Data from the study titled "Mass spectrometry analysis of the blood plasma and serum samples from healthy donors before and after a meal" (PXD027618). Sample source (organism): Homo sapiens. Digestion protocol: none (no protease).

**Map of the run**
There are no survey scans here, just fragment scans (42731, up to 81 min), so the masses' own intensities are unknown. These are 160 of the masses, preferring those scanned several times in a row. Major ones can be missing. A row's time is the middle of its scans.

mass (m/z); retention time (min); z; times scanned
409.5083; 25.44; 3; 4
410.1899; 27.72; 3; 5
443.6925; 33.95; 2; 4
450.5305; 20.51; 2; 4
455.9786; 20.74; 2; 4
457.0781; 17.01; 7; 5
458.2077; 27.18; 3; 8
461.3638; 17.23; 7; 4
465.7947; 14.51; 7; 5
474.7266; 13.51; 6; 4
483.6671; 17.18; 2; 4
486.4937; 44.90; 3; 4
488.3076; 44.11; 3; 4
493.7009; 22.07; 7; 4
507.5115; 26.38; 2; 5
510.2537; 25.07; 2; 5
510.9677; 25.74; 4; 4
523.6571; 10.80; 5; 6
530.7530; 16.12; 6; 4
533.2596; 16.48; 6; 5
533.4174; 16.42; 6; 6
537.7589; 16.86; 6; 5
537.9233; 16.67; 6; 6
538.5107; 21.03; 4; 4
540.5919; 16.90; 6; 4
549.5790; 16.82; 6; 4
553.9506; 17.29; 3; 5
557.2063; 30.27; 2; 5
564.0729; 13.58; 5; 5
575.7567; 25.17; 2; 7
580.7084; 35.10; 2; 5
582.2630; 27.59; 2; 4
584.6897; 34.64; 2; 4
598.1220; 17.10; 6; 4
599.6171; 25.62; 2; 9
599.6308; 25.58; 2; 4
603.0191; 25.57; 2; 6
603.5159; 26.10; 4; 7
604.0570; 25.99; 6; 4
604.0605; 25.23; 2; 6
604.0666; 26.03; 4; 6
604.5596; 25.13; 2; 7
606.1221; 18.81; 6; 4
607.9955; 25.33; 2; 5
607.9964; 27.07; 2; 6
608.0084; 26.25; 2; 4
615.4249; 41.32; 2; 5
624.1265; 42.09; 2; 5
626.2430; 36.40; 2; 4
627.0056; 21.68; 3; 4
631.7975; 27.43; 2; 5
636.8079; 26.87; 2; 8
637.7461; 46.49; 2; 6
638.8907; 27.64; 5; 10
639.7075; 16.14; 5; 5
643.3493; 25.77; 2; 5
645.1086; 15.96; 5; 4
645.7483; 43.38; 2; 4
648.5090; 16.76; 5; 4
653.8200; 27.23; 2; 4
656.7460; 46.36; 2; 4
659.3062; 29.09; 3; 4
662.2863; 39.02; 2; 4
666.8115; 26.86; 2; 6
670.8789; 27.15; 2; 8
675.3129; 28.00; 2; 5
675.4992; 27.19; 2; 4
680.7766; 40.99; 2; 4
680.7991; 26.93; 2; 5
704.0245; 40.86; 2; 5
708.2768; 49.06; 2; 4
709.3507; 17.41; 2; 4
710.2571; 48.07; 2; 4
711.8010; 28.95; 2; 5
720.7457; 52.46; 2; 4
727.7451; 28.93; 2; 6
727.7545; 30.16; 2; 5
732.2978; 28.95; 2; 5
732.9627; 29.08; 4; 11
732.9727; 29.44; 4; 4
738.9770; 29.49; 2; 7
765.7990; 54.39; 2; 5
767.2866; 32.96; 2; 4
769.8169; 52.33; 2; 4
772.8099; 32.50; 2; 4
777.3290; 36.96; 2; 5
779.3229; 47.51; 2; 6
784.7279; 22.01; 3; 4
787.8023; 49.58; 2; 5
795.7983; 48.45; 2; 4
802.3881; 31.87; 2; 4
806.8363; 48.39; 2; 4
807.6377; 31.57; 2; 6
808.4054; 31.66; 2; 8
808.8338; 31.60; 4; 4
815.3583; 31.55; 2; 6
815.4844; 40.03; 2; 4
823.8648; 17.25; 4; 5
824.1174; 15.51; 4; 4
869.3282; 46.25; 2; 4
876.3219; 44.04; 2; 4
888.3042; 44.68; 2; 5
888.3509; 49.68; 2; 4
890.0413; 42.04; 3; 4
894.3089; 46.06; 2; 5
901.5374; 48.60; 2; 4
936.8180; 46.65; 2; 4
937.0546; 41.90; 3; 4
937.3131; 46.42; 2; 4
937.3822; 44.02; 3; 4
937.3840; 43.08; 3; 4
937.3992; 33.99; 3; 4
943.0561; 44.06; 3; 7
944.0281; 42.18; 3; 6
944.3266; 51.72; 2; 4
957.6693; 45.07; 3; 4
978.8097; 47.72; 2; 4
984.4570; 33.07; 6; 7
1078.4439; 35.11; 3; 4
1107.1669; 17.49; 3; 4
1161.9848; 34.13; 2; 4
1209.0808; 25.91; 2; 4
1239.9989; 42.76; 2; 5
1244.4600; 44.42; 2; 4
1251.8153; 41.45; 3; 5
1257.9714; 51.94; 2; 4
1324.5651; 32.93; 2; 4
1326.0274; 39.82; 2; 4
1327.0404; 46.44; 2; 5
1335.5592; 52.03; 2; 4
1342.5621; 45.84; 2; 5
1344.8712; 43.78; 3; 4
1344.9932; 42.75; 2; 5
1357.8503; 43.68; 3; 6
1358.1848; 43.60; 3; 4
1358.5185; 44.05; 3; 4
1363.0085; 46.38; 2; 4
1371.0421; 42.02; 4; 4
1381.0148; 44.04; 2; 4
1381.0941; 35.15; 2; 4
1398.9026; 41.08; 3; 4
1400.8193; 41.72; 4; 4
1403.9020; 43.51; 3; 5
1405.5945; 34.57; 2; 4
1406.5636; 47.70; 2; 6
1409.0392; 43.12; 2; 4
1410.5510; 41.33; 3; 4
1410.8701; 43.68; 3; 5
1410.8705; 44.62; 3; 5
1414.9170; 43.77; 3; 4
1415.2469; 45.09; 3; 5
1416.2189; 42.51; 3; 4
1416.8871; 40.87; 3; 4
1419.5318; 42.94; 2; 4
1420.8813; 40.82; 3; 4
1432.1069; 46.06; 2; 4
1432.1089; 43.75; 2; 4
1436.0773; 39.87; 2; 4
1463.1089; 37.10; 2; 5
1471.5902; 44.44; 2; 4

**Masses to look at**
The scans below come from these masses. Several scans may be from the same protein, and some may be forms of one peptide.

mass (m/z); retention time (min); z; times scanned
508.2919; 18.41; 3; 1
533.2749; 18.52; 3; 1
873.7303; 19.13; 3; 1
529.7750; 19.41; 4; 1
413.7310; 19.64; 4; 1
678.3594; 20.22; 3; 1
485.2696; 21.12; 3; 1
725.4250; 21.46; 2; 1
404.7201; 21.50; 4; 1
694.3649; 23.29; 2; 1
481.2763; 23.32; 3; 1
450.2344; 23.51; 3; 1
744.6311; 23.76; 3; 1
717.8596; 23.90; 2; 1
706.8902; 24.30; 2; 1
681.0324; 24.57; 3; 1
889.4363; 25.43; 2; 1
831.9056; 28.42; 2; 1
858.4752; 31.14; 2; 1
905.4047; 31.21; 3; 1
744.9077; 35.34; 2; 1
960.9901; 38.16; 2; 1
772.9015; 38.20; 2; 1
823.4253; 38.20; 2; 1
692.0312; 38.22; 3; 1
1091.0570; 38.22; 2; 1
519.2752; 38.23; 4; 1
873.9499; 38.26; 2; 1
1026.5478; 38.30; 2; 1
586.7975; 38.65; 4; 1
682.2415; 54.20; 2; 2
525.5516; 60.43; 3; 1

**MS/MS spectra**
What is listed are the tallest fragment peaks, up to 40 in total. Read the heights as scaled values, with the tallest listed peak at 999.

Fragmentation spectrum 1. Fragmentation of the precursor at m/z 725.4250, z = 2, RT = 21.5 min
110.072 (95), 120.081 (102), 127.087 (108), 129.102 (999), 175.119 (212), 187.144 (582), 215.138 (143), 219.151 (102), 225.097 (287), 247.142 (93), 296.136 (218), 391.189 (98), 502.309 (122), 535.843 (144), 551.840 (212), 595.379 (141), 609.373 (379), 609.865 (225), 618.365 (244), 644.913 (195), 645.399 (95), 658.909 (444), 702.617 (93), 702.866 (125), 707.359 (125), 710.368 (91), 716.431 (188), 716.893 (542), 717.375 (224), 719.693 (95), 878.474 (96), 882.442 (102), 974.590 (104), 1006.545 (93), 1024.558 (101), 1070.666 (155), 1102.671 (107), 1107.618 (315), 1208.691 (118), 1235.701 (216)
Identified fragments: immonium F = 120.081, a2 = 187.144, b2 = 215.138, b9^2 = 535.843, b10^2 = 609.373, y10^2 = 618.365, b11^2 = 658.909, prec-18^2 = 716.431, y7 = 878.474, b9 = 1070.666, y9 = 1107.618, y10 = 1235.701
Possible identities:
1) TIKTKRTIQFVD, very high, 99%

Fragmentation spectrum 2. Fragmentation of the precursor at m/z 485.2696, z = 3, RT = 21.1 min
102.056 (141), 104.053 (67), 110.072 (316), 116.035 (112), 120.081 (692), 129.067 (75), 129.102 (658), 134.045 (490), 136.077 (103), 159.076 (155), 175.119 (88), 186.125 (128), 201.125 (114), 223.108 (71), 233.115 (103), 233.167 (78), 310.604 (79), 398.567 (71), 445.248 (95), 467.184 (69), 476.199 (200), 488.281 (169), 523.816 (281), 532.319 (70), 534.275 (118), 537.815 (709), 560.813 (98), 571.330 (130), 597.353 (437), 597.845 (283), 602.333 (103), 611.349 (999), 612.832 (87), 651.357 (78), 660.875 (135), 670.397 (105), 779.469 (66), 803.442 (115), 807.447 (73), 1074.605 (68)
Identified fragments: immonium H = 110.072, y1-18 = 116.035, immonium F = 120.081, int(GA) = 129.067, y1 = 134.045, b2 = 159.076, int(GK) = 186.125, y2 = 233.115, b10^2 = 488.281, b6-18 = 534.275, b11^2 = 537.815, b12-18^2 = 602.333, b12^2 = 611.349, b7 = 651.357, b13^2 = 660.875, y7 = 803.442, b11 = 1074.605
Possible identities:
1) TGAGKHVPRAVFVD, high, 90%

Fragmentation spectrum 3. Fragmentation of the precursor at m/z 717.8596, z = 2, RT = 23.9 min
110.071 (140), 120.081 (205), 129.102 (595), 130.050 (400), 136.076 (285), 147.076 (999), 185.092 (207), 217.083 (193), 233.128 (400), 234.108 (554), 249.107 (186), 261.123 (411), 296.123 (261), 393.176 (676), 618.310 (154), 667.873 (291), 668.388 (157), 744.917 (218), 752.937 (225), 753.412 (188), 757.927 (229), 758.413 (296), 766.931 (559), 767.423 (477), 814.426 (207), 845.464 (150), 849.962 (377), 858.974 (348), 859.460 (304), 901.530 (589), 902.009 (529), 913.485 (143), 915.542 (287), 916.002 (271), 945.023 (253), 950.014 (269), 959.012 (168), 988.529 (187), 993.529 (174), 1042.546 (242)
Identified fragments: immonium Y = 136.076, b2 = 185.092, y2 = 296.123, y3 = 393.176, b8 = 814.426, b9 = 913.485, b10 = 1042.546
Possible identities:
1) SPKVSDTVVEPYN, high, 90%

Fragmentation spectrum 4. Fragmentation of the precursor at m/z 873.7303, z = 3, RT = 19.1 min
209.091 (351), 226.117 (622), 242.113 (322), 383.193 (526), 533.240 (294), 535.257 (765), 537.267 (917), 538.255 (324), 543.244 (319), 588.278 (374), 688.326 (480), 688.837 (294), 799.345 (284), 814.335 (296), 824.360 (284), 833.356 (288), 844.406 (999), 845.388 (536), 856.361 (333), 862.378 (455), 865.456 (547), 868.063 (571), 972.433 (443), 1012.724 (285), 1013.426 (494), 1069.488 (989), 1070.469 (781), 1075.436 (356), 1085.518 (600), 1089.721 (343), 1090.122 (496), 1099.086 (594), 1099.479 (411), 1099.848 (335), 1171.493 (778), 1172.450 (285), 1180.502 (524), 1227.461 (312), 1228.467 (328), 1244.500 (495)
Identified fragments: b2-17 = 226.117, b10^2 = 588.278, b12^2 = 688.326, y7 = 814.335, b15-17^2 = 845.388, prec-17^3 = 868.063, y21-17^2 = 1180.502, y11 = 1244.500
Possible identities:
1) NKKDDTKETDSLSDEVTHNSNQN, low, 60%
2) none of these, low, 40%

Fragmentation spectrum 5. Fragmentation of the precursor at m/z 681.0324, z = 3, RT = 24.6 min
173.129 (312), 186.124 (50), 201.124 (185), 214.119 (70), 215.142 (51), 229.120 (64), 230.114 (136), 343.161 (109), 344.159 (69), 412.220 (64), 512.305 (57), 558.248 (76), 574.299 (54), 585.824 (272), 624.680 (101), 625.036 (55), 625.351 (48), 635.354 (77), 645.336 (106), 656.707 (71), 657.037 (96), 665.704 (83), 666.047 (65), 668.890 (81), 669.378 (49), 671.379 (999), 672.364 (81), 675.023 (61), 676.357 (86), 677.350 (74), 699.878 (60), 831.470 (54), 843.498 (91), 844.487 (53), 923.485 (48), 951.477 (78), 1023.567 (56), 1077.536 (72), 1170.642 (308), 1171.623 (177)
Identified fragments: a2 = 173.129, b2 = 201.124, int(NVE) = 343.161, int(TQN) = 344.159, b4-18 = 412.220, y11^2 = 585.824, y12^2 = 635.354, prec-18^3 = 675.023, y13^2 = 699.878, y8 = 843.498, b9-17 = 951.477, y11 = 1170.642
Possible identities:
1) TVTQNVEVPETPKASKALE, high, 90%

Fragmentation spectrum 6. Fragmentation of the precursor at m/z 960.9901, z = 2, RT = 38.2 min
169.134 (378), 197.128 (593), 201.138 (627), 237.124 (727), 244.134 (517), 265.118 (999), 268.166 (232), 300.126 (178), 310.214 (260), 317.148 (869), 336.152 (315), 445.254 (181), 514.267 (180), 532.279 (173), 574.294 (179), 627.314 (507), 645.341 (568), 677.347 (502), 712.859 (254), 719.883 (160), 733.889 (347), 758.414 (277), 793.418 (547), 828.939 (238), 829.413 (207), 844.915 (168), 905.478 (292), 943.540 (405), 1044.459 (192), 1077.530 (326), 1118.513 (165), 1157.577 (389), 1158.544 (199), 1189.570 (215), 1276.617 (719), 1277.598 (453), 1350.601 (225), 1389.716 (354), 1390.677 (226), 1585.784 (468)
Identified fragments: a2 = 237.124, b2 = 265.118, int(APV) = 268.166, int(PVI) = 310.214, b3 = 336.152, b5-18 = 514.267, b5 = 532.279, y5 = 627.314, y14^2 = 793.418, y15^2 = 828.939, b15^2 = 844.915, y10 = 1189.570, y11 = 1276.617, y12 = 1389.716
Possible identities:
1) TYAPVISAEKAYHEQLT, high, 90%

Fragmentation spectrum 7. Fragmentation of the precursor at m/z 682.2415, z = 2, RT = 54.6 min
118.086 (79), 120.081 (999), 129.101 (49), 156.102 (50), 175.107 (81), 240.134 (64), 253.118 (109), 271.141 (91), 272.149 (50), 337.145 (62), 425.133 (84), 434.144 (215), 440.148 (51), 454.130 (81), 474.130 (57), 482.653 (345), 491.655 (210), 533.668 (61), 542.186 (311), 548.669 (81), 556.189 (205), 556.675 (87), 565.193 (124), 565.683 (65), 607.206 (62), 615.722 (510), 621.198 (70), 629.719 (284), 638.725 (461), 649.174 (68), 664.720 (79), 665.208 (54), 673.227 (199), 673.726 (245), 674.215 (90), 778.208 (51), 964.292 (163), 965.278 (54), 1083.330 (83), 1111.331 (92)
Identified fragments: no assignments
Possible identities: none found

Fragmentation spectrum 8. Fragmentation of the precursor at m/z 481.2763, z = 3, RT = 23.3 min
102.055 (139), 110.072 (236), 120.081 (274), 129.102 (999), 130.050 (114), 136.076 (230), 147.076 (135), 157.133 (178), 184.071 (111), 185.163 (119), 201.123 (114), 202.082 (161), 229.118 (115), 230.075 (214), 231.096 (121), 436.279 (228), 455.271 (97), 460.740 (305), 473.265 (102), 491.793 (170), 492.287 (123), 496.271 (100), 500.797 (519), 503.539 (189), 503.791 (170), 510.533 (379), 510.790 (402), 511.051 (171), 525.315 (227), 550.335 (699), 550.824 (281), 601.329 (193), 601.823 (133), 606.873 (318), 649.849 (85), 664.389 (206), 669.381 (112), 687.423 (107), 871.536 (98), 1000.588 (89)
Identified fragments: immonium E = 102.055, y1-17 = 130.050, y1 = 147.076, a2 = 202.082, b2 = 230.075, y7^2 = 436.279, y8-18^2 = 491.793, y8-17^2 = 492.287, y8^2 = 500.797, y9^2 = 550.335, y10^2 = 606.873, y11^2 = 664.389, y5 = 687.423, y7 = 871.536, y8 = 1000.588
Possible identities:
1) NDLVEALKRKQQ, very high, 99%

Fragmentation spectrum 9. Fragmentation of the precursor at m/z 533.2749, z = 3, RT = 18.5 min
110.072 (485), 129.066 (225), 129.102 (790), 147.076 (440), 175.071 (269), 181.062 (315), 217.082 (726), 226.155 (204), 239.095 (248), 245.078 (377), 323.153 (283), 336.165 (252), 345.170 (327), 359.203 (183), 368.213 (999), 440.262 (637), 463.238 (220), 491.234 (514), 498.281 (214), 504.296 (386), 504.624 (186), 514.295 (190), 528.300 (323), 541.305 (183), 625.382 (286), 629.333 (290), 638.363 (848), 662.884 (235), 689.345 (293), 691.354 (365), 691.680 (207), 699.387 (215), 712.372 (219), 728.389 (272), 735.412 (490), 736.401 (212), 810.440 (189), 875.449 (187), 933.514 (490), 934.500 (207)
Identified fragments: immonium H = 110.072, a2 = 147.076, b2 = 175.071, y7-18^2 = 359.203, y7^2 = 368.213, y4 = 440.262, int(PAGGHA) = 491.234, y5 = 541.305, y6 = 638.363, y15^2 = 712.372, y7 = 735.412, y9 = 933.514
Possible identities:
1) SSPAGGHAPTPPTPAPR, high, 90%

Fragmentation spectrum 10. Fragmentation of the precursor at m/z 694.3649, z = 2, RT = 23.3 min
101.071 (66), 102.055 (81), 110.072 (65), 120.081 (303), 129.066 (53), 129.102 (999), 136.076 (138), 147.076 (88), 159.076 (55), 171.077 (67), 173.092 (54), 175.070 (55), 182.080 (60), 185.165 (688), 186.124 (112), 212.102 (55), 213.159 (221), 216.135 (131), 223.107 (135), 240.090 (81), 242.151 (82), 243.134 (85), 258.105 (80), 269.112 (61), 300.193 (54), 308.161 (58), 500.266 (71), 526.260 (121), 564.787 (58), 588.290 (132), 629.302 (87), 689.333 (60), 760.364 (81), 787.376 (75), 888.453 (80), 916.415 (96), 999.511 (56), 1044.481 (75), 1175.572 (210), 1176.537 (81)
Identified fragments: immonium Q = 101.071, immonium E = 102.055, immonium H = 110.072, immonium Y = 136.076, int(SA) = 159.076, a2 = 185.165, b2 = 213.159, y2-18 = 242.151, y2-17 = 243.134, b3 = 300.193, b5 = 500.266, y4 = 526.260, b10^2 = 564.787, y10^2 = 588.290, y5 = 689.333, y6 = 760.364, y7 = 888.453, b9 = 999.511, y10 = 1175.572
Possible identities:
1) VISAEKAYHEQL, very high, 99%

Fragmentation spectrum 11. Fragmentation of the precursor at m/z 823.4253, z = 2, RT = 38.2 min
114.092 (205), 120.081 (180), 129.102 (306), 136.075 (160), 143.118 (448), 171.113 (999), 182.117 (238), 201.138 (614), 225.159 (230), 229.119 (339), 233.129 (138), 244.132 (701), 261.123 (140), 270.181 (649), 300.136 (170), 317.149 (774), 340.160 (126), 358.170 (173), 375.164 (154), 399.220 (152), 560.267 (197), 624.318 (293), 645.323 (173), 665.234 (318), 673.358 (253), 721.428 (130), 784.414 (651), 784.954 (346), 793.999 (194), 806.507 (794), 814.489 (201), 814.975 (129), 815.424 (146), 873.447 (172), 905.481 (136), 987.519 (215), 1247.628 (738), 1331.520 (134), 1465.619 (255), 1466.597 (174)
Identified fragments: immonium Y = 136.075, a2 = 143.118, b2 = 171.113, b3 = 270.181, y3-18 = 340.160, y3 = 358.170, int(PYN) = 375.164, b4 = 399.220, y5 = 560.267, y11^2 = 624.318, y6 = 673.358, y9 = 987.519, y11 = 1247.628
Possible identities:
1) AVVEPYNSILTTHTT, very high, 99%

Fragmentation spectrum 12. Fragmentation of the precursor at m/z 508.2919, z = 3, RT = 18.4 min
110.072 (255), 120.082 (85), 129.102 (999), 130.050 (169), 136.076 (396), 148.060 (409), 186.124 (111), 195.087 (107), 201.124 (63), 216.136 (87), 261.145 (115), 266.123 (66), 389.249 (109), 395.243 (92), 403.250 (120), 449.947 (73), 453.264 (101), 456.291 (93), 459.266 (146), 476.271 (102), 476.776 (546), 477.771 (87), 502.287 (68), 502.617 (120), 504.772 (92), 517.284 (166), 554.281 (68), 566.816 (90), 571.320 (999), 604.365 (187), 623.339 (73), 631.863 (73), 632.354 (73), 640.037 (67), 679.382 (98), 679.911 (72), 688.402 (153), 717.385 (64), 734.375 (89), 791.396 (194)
Identified fragments: y1-18 = 130.050, immonium Y = 136.076, y1 = 148.060, int(GK) = 186.124, int(LS) = 201.124, int(KS) = 216.136, y2 = 261.145, y7^2 = 395.243, b4 = 456.291, y4 = 476.271, y8^2 = 476.776, prec-18^3 = 502.287, prec-17^3 = 502.617, b5 = 571.320, y5 = 604.365, b11^2 = 631.863, b12^2 = 688.402, b6 = 734.375, b7 = 791.396
Possible identities:
1) RLSVDYGKKSKLE, very high, 99%

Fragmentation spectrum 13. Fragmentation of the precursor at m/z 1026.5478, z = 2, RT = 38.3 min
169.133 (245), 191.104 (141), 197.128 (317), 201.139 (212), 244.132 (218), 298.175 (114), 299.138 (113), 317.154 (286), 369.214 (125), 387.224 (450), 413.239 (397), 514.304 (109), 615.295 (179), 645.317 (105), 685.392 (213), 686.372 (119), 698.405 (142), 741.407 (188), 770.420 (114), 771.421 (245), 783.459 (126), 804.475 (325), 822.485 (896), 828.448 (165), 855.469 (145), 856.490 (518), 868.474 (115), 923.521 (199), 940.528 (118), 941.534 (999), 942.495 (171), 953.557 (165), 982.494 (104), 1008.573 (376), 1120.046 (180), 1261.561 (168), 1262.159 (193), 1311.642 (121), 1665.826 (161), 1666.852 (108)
Identified fragments: y2 = 191.104, int(ISP) = 298.175, y4-18 = 369.214, y4 = 387.224, b6 = 685.392, y8 = 741.407, y9 = 828.448, y10-18 = 923.521, y10 = 941.534
Possible identities:
1) VQKISEPEAEISPGSLPVTA, high, 90%

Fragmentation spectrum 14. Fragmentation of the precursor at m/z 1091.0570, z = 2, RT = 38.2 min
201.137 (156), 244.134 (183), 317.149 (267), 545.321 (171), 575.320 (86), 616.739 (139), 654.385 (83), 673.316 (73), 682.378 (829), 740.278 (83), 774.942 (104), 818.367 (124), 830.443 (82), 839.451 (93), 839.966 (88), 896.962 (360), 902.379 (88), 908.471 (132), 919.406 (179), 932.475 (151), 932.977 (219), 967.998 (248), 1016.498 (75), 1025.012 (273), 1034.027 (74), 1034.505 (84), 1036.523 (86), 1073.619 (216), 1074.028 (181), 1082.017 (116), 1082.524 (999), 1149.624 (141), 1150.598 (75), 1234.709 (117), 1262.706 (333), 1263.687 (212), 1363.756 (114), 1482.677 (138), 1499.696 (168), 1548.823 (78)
Identified fragments: b4 = 545.321, b9^2 = 575.320, a5 = 654.385, b5 = 682.378, b13^2 = 774.942, y8 = 818.367, b14-18^2 = 830.443, b14^2 = 839.451, b15^2 = 896.962, y9-17 = 902.379, b7 = 908.471, y9 = 919.406, b16^2 = 932.475, b16^2 13C = 932.977, b17^2 = 967.998, b18-17^2 = 1016.498, b18^2 = 1025.012, b8 = 1036.523, prec-17^2 = 1082.524, b9 = 1149.624, a10 = 1234.709, b10 = 1262.706, b11 = 1363.756
Possible identities:
1) RQLFHPEQLITGKEDAANN, high, 85%
2) RQIFHPEQLITGKEDAANN, very low, 15%
The I/L forms fit the peaks equally well.

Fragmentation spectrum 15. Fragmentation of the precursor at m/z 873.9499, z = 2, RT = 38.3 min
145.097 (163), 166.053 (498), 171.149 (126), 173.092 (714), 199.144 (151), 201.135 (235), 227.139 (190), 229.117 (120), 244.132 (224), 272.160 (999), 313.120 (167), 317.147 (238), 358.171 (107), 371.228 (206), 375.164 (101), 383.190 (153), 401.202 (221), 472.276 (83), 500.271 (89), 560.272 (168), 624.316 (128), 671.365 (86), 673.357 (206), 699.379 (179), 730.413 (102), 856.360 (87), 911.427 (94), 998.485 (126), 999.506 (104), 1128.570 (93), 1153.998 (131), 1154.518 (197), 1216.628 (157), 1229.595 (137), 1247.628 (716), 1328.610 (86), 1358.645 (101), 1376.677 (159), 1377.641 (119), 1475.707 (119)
Compared with scan 11, the neutral mass is about 101.05 Da heavier. The peaks in common include scan 11's y3, y5, y6, y11 and y11^2. Shifted by that mass: that scan's b2 to 272.160 (b3 here), b3 to 371.228 (b4 here), b4 to 500.271 (b5 here).
Identified fragments: a2 = 145.097, int(VV-28) = 171.149, b2 = 173.092, int(VV) = 199.144, int(VE) = 229.117, b3 = 272.160, y3 = 358.171, b4 = 371.228, int(PYN) = 375.164, a5 = 472.276, b5 = 500.271, y5 = 560.272, y11^2 = 624.316, y6 = 673.357, y11 = 1247.628, y12-18 = 1358.645, y12 = 1376.677
Possible identities:
1) TAVVEPYNSILTTHTT, high, 90%

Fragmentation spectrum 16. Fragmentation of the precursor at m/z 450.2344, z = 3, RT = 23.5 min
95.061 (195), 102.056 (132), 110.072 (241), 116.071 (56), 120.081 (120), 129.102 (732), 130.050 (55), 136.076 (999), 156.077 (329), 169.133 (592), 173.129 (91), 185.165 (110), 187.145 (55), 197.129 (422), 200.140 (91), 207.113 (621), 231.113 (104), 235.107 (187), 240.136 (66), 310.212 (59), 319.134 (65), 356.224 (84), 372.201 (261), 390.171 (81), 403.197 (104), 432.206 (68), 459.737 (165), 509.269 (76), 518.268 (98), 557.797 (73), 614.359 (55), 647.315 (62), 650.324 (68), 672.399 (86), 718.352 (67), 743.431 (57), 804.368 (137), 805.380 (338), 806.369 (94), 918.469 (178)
Identified fragments: immonium E = 102.056, immonium H = 110.072, immonium Y = 136.076, y1 = 156.077, int(PV-28) = 169.133, int(PV) = 197.129, int(KA) = 200.140, a2 = 207.113, b2 = 235.107, int(PVI) = 310.212, y2 = 319.134, y10^3 = 372.201, y3 = 390.171, y7^2 = 403.197, y8^2 = 459.737, y9^2 = 509.269, y4 = 518.268, y10^2 = 557.797, y5 = 647.315, y6 = 718.352, y7 = 805.380, y8 = 918.469
Possible identities:
1) YAPVISAEKAYH, very high, 99%

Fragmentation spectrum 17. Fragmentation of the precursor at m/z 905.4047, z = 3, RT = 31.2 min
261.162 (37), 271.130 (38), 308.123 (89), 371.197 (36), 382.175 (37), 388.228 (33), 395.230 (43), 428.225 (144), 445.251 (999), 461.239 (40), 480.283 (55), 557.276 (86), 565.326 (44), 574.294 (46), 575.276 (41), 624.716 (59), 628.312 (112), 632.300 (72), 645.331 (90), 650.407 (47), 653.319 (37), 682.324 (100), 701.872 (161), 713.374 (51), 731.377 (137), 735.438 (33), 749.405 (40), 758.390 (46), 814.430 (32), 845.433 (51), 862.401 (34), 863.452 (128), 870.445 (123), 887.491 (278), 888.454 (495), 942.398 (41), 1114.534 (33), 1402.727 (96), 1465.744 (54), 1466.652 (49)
Identified fragments: y6 = 682.324, y8 = 942.398, b10 = 1114.534
Possible identities:
1) AKAVLEEDEEVTEEAEMEPEDKGH, low, 60%
2) none of these, low, 40%

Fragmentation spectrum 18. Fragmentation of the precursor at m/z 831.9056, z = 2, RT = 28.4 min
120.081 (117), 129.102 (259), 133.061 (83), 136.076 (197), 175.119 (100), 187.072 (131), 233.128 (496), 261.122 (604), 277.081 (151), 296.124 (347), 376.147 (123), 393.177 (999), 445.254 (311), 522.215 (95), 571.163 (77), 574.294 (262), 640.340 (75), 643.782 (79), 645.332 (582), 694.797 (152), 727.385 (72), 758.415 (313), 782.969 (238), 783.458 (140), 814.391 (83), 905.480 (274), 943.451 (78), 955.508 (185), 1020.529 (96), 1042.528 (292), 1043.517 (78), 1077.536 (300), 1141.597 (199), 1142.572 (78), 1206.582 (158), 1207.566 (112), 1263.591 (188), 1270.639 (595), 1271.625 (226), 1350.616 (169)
Compared with scan 3, this peptide measures about 228.09 Da heavier. Shared peaks include that scan's y2 and y3. Moved by the same mass: scan 3's b8 to 1042.528 (b10 here), b9 to 1141.597 (b11 here), b10 to 1270.639 (b12 here).
Identified fragments: y1 = 133.061, immonium Y = 136.076, y2 = 296.124, y3-17 = 376.147, y3 = 393.177, y4 = 522.215, b6 = 640.340, b7 = 727.385, b9 = 943.451, b10 = 1042.528, b11 = 1141.597, b12 = 1270.639
Possible identities:
1) MPSPKVSDTVVEPYN, very high, 99%

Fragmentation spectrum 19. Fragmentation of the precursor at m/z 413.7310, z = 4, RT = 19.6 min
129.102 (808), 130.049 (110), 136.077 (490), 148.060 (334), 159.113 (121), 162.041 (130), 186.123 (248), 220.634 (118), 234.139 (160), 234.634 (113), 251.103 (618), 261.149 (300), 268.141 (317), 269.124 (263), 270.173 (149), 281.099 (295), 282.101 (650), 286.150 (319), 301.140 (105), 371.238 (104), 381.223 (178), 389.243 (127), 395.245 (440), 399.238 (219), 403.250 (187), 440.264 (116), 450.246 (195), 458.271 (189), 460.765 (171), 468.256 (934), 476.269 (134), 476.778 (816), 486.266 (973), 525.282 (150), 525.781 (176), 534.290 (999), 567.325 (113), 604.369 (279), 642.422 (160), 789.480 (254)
Relative to scan 12, this peptide measures about 129.04 Da heavier. Shared peaks include that scan's y1, y2, y4, y5, y7^2 and y8^2.
Identified fragments: y1-18 = 130.049, immonium Y = 136.077, y1 = 148.060, int(GK) = 186.123, b4-18^2 = 234.634, y2 = 261.149, b2-18 = 268.141, b2-17 = 269.124, b2 = 286.150, a3 = 371.238, b3-18 = 381.223, y3 = 389.243, y7^2 = 395.245, b3 = 399.238, a4 = 458.271, b4-18 = 468.256, y4 = 476.269, y8^2 = 476.778, b4 = 486.266, y9-18^2 = 525.282, y9-17^2 = 525.781, y9^2 = 534.290, b5-18 = 567.325, y5 = 604.369, y7 = 789.480
Possible identities:
1) ERLSVDYGKKSKLE, very high, 99%

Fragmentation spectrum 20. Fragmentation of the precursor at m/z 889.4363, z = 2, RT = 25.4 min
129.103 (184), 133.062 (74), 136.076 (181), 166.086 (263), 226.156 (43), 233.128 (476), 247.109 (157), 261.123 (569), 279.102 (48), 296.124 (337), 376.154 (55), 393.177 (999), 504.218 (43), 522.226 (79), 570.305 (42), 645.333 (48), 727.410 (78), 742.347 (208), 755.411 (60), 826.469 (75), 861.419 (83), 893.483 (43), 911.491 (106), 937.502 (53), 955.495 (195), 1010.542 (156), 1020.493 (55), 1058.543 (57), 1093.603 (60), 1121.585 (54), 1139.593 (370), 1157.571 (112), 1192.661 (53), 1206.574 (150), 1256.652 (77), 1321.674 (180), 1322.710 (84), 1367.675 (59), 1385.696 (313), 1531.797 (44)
Compared with scan 18, this peptide measures about 115.06 Da heavier. The peaks in common include scan 18's y1, y2 and y3. Shifted by that mass: scan 18's b6 to 755.411 (b7 here), b11 to 1256.652 (b12 here), b12 to 1385.696 (b13 here).
Identified fragments: y1 = 133.062, immonium Y = 136.076, int(PK) = 226.156, int(PY-28) = 233.128, b2 = 247.109, int(PY) = 261.123, y2 = 296.124, y3-17 = 376.154, y3 = 393.177, b7 = 755.411, b12-64 = 1192.661, b12 = 1256.652, b13-18 = 1367.675, b13 = 1385.696
Possible identities:
1) VM[Oxidation]PSPKVSDTVVEPYN, high, 90%

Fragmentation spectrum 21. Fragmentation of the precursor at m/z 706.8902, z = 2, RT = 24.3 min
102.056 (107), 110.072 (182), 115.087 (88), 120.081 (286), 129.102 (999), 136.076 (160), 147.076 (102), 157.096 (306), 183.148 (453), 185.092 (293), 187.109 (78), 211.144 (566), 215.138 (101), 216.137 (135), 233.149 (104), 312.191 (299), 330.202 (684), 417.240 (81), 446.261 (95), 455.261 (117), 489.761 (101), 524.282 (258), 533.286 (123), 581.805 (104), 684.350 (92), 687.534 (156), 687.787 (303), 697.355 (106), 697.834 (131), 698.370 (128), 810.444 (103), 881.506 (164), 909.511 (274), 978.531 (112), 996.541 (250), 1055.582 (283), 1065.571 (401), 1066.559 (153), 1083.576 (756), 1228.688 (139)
Identified fragments: y1-18 = 102.056, a2 = 157.096, int(PL-28) = 183.148, b2 = 185.092, int(VS) = 187.109, int(PL) = 211.144, y2-18 = 215.138, y2 = 233.149, y3-18 = 312.191, y3 = 330.202, b9^2 = 455.261, b11-18^2 = 533.286, prec-17^2 = 698.370, b8 = 810.444, b9 = 909.511, b10-18 = 978.531, b10 = 996.541, a11 = 1055.582, b11-18 = 1065.571, b11-17 = 1066.559, b11 = 1083.576, y12 = 1228.688
Possible identities:
1) SPPVRTATVSSPLT, high, 90%

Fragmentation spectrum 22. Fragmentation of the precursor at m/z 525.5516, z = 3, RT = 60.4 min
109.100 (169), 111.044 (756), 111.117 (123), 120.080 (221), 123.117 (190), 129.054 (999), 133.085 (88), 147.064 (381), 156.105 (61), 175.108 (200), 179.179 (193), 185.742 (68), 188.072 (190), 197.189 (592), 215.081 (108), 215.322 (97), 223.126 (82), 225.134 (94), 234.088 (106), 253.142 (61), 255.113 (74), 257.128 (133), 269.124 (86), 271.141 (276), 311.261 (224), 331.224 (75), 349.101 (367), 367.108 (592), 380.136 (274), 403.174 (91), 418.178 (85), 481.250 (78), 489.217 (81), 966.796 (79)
Identified fragments: no assignments
Possible identities: unassigned

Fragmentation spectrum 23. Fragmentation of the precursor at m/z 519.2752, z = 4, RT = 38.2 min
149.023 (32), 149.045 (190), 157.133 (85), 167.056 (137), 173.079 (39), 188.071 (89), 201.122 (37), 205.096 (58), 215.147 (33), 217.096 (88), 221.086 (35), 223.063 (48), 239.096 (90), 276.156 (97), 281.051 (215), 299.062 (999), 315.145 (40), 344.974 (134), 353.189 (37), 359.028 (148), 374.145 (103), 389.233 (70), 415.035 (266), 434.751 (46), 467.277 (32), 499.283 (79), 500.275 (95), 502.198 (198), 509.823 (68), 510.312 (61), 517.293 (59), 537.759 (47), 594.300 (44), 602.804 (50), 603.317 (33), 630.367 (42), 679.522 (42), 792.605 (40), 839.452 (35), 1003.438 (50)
Identified fragments: a2 = 157.133, y2 = 276.156, y3 = 389.233, y4-18 = 499.283, y4-17 = 500.275, y4 = 517.293, b9^2 = 537.759, b10^2 = 594.300
Possible identities:
1) ALKDEEKMELQEIQLKE, high, 90%

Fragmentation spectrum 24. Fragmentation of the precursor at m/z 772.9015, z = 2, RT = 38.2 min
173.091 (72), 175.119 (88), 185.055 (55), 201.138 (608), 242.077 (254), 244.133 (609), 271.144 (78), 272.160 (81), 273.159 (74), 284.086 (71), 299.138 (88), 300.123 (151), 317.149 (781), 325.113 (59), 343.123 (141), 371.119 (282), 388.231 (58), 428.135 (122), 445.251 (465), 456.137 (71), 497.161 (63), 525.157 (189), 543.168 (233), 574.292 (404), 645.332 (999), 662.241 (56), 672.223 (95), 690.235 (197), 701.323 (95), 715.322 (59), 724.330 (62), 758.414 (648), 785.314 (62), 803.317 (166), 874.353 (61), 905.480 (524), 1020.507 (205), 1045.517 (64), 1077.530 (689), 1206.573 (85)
Identified fragments: no assignments
Possible identities: unassigned

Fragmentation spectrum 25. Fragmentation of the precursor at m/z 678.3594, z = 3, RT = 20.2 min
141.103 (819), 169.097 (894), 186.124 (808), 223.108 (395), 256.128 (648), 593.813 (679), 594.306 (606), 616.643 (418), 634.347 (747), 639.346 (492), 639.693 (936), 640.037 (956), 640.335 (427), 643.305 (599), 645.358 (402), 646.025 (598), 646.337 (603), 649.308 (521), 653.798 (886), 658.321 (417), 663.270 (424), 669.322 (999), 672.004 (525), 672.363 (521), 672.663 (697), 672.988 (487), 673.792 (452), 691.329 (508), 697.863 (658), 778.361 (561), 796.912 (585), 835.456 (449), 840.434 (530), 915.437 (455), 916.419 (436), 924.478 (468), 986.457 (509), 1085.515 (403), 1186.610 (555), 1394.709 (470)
Identified fragments: b2-17 = 169.097, b2 = 186.124, int(PAS) = 256.128, b7 = 639.346, y12-18^2 = 640.335, prec-18^3 = 672.363, y6 = 691.329, y13^2 = 697.863, y15^2 = 796.912, b9 = 835.456, y16^2 = 840.434, y18^2 = 924.478, y9 = 986.457, y10 = 1085.515, y13 = 1394.709
Possible identities:
1) GKPASPTPVIVASHTANKEE, high, 90%

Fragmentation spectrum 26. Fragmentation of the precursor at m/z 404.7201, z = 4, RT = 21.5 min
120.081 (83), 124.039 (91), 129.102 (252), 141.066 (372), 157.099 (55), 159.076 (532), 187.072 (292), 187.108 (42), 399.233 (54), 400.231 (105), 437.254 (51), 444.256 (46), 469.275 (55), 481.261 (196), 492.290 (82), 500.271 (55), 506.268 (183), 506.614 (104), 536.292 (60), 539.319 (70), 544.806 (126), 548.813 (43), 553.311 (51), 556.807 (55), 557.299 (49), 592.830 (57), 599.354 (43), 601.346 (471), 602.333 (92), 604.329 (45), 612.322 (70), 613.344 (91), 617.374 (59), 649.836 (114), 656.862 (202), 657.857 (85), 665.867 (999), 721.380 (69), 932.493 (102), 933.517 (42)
Identified fragments: a2 = 129.102, b2 = 157.099, int(GE-28) = 159.076, int(GE) = 187.072, int(EIR) = 399.233, y11^3 = 444.256, y13^3 = 506.268, y9-17^2 = 536.292, y9^2 = 544.806, y10-17^2 = 592.830, y5-18 = 599.354, y10^2 = 601.346, y5 = 617.374, y11-18^2 = 656.862, y11^2 = 665.867, y12-18^2 = 721.380, y8 = 932.493
Possible identities:
1) VGEEIRPSMNRKLS, very high, 98%

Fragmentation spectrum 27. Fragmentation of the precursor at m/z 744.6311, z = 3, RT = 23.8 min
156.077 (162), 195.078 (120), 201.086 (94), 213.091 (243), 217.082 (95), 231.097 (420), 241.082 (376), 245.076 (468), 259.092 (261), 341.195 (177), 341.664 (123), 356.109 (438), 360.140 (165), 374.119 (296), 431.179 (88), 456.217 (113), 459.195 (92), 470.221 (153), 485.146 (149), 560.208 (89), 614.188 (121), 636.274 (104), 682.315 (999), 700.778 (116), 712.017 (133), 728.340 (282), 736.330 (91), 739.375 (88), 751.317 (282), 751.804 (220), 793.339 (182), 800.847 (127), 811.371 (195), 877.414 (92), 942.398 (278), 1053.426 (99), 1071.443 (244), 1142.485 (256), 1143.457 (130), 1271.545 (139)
Identified fragments: y1 = 156.077, int(EA) = 201.086, int(ED-28) = 217.082, a2 = 231.097, b2-18 = 241.082, int(ED) = 245.076, b2 = 259.092, y3 = 341.195, y6^2 = 341.664, b3-18 = 356.109, int(TEE) = 360.140, b3 = 374.119, int(TEEA) = 431.179, y4 = 456.217, b4-18 = 485.146, b5-18 = 614.188, y11^2 = 636.274, y6 = 682.315, y12^2 = 700.778, y13^2 = 751.317, y7-18 = 793.339, y14^2 = 800.847, y7 = 811.371, y8 = 942.398, y9-18 = 1053.426, y9 = 1071.443, y10 = 1142.485, y11 = 1271.545
Possible identities:
1) EEDEEVTEEAEMEPEDKGH, very high, 99%

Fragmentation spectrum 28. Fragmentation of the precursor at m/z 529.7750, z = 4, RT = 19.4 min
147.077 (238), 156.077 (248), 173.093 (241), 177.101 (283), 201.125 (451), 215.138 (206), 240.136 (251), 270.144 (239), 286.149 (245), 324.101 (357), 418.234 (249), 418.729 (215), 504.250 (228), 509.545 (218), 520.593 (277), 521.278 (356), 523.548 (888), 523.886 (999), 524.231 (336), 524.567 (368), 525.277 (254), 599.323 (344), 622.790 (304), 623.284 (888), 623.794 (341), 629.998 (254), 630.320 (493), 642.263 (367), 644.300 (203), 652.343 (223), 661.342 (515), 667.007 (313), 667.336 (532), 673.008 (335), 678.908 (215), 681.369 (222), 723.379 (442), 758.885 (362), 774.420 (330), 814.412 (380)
Identified fragments: y1 = 147.077, a2 = 201.125, prec-18^4 = 525.277, y16^3 = 629.998, y5 = 661.342, y17^3 = 673.008, y12^2 = 723.379, y13^2 = 758.885, y6 = 774.420, y14-17^2 = 814.412
Possible identities:
1) VEDKQAGEEEKVLKEKEQ, high, 90%

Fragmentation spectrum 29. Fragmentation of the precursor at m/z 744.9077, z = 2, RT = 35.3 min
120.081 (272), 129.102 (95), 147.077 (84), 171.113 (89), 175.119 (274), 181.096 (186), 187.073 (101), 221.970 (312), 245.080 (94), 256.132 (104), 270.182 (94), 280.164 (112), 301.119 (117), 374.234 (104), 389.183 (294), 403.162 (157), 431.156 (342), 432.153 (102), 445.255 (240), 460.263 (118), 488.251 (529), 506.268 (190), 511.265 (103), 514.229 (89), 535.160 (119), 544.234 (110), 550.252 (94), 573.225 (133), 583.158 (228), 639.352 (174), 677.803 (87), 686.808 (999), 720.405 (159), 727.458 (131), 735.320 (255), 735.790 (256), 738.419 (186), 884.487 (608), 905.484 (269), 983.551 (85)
Identified fragments: y1 = 147.077, a2 = 181.096, y3 = 374.234, b4-18 = 389.183, b5-18 = 488.251, b5 = 506.268, y9 = 884.487, y10 = 983.551
Possible identities:
1) [Gln->pyro-Glu]-QPPTVVPGGDLAKVQ, high, 90%

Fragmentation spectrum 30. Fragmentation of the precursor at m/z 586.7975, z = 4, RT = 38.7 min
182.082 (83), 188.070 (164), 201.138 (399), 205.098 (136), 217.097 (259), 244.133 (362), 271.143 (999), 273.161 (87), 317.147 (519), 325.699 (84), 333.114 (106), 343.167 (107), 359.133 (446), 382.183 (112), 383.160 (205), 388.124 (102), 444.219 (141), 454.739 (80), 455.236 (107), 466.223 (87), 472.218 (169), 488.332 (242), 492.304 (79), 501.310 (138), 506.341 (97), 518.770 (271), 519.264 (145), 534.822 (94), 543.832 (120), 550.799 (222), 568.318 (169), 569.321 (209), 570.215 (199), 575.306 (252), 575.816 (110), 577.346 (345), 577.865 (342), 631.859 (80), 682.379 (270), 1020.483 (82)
Identified fragments: y1 = 182.082, b4^2 = 273.161, b7^2 = 454.739, b8^2 = 518.770, b9^2 = 575.306, b10^2 = 631.859, b5 = 682.379
Possible identities:
1) RQLFHPEQLITGKEDAANNY, moderate, 75%
2) RQIFHPEQLITGKEDAANNY, very low, 15%
The I/L forms fit the peaks equally well.

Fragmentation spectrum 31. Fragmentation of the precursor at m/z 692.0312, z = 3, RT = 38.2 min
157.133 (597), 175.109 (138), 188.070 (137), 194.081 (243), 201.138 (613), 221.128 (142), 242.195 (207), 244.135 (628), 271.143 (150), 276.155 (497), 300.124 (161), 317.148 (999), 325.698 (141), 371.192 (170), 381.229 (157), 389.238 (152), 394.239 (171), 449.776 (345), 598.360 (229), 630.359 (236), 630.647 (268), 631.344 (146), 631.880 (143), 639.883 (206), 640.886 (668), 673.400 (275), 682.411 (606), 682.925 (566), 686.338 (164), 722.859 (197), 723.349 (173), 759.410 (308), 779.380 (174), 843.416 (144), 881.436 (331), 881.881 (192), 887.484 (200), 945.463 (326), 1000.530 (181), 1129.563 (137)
Identified fragments: a2 = 157.133, y2 = 276.155, int(ELQ) = 371.192, y3 = 389.238, b6 = 686.338, b12^2 = 722.859, y6 = 759.410, b13^2 = 779.380, b14^2 = 843.416, y14^2 = 881.436, y7 = 887.484, b8 = 945.463
Possible identities:
1) ALKDEEKMELQEIQLKE, very high, 99%

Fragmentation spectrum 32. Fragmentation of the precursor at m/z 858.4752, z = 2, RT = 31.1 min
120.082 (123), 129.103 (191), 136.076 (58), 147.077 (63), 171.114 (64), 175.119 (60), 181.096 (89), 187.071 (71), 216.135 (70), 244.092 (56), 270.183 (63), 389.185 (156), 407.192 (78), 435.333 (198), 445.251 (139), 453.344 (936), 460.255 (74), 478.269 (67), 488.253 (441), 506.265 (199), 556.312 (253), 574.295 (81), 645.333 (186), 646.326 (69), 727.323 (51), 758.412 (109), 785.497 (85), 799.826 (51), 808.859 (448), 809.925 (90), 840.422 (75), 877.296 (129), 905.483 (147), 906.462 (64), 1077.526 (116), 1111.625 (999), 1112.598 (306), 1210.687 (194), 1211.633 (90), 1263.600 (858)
Relative to scan 29, the neutral mass is about 227.13 Da heavier. Shared peaks include scan 29's b5. Shifted by that mass: that scan's y9 to 1111.625 (y11 here), y10 to 1210.687 (y12 here).
Identified fragments: a2 = 181.096, b4-18 = 389.185, b4 = 407.192, b5-18 = 488.253, b5 = 506.265, y11^2 = 556.312, y7 = 785.497, y11 = 1111.625, y12 = 1210.687
Possible identities:
1) [Gln->pyro-Glu]-QPPTVVPGGDLAKVQRA, high, 90%

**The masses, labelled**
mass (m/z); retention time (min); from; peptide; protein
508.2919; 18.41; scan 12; RLSVDYGKKSKLE; TUBA1C (or a close relative)
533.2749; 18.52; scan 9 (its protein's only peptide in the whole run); SSPAGGHAPTPPTPAPR; PDCD6IP (rests on one peptide)
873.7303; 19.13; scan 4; NKKDDTKETDSLSDEVTHNSNQN (uncertain); ERBIN, if the peptide is right
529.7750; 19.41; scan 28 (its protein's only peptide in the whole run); VEDKQAGEEEKVLKEKEQ; ABCF1 (rests on one peptide)
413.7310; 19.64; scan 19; ERLSVDYGKKSKLE; TUBA1C (or a close relative)
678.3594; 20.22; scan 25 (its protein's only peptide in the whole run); GKPASPTPVIVASHTANKEE; COPB2 (rests on one peptide)
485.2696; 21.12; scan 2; TGAGKHVPRAVFVD; TUBA1C (or a close relative)
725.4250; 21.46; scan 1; TIKTKRTIQFVD; TUBA1C (or a close relative)
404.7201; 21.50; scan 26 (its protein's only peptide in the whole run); VGEEIRPSMNRKLS; GRAP2 (rests on one peptide)
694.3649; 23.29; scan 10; VISAEKAYHEQL; TUBA1C (or a close relative)
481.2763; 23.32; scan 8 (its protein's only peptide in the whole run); NDLVEALKRKQQ; CAPZB (rests on one peptide)
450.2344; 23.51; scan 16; YAPVISAEKAYH; TUBA1C (or a close relative)
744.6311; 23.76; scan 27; EEDEEVTEEAEMEPEDKGH; TUBB1
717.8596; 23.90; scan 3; SPKVSDTVVEPYN; TUBB1 (or a close relative)
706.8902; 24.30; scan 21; SPPVRTATVSSPLT; BIN2
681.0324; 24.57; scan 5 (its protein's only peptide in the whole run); TVTQNVEVPETPKASKALE; MAGED2 (rests on one peptide)
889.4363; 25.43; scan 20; VM[Oxidation]PSPKVSDTVVEPYN; TUBB1 (or a close relative)
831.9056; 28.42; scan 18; MPSPKVSDTVVEPYN; TUBB1 (or a close relative)
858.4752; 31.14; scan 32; [Gln->pyro-Glu]-QPPTVVPGGDLAKVQRA; TUBA1C (or a close relative)
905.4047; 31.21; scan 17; AKAVLEEDEEVTEEAEMEPEDKGH (uncertain); TUBB1, if the peptide is right
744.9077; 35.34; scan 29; [Gln->pyro-Glu]-QPPTVVPGGDLAKVQ; TUBA1C (or a close relative)
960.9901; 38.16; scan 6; TYAPVISAEKAYHEQLT; TUBA1C
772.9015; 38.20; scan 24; unknown; -
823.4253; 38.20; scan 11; AVVEPYNSILTTHTT; TUBA1C (or a close relative)
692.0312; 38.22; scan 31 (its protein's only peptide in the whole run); ALKDEEKMELQEIQLKE; TPM3 (rests on one peptide)
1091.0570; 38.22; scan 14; RQLFHPEQLITGKEDAANN; TUBA1C (or a close relative)
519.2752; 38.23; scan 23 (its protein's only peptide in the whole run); ALKDEEKMELQEIQLKE; TPM3 (rests on one peptide)
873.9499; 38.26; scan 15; TAVVEPYNSILTTHTT; TUBA1C (or a close relative)
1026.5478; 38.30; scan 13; VQKISEPEAEISPGSLPVTA; ERBIN
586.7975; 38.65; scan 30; RQLFHPEQLITGKEDAANNY (I or L uncertain); TUBA1C (or a close relative)
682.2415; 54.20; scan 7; unknown; -
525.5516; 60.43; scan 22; unknown; -

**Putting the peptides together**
- Scans 1, 2, 6, 10, 11, 12, 14, 15, 16, 19, 29, 30 and 32: 13 peptides of Tubulin alpha-1C chain (TUBA1C, Q9BQE3). These scans cover residues 56-69, 84-103, 155-168, 179-194, 271-287, 334-345 and 358-374 of its 449 residues. 12 of the peptides could also come from a close relative.
- Scans 3, 18, 20 and 27: 4 peptides of Tubulin beta-1 chain (TUBB1, Q9H4B7). These scans cover residues 169-184 and 433-451 of its 451 residues. 3 of the peptides could also come from a close relative. Scan 17 may belong here too.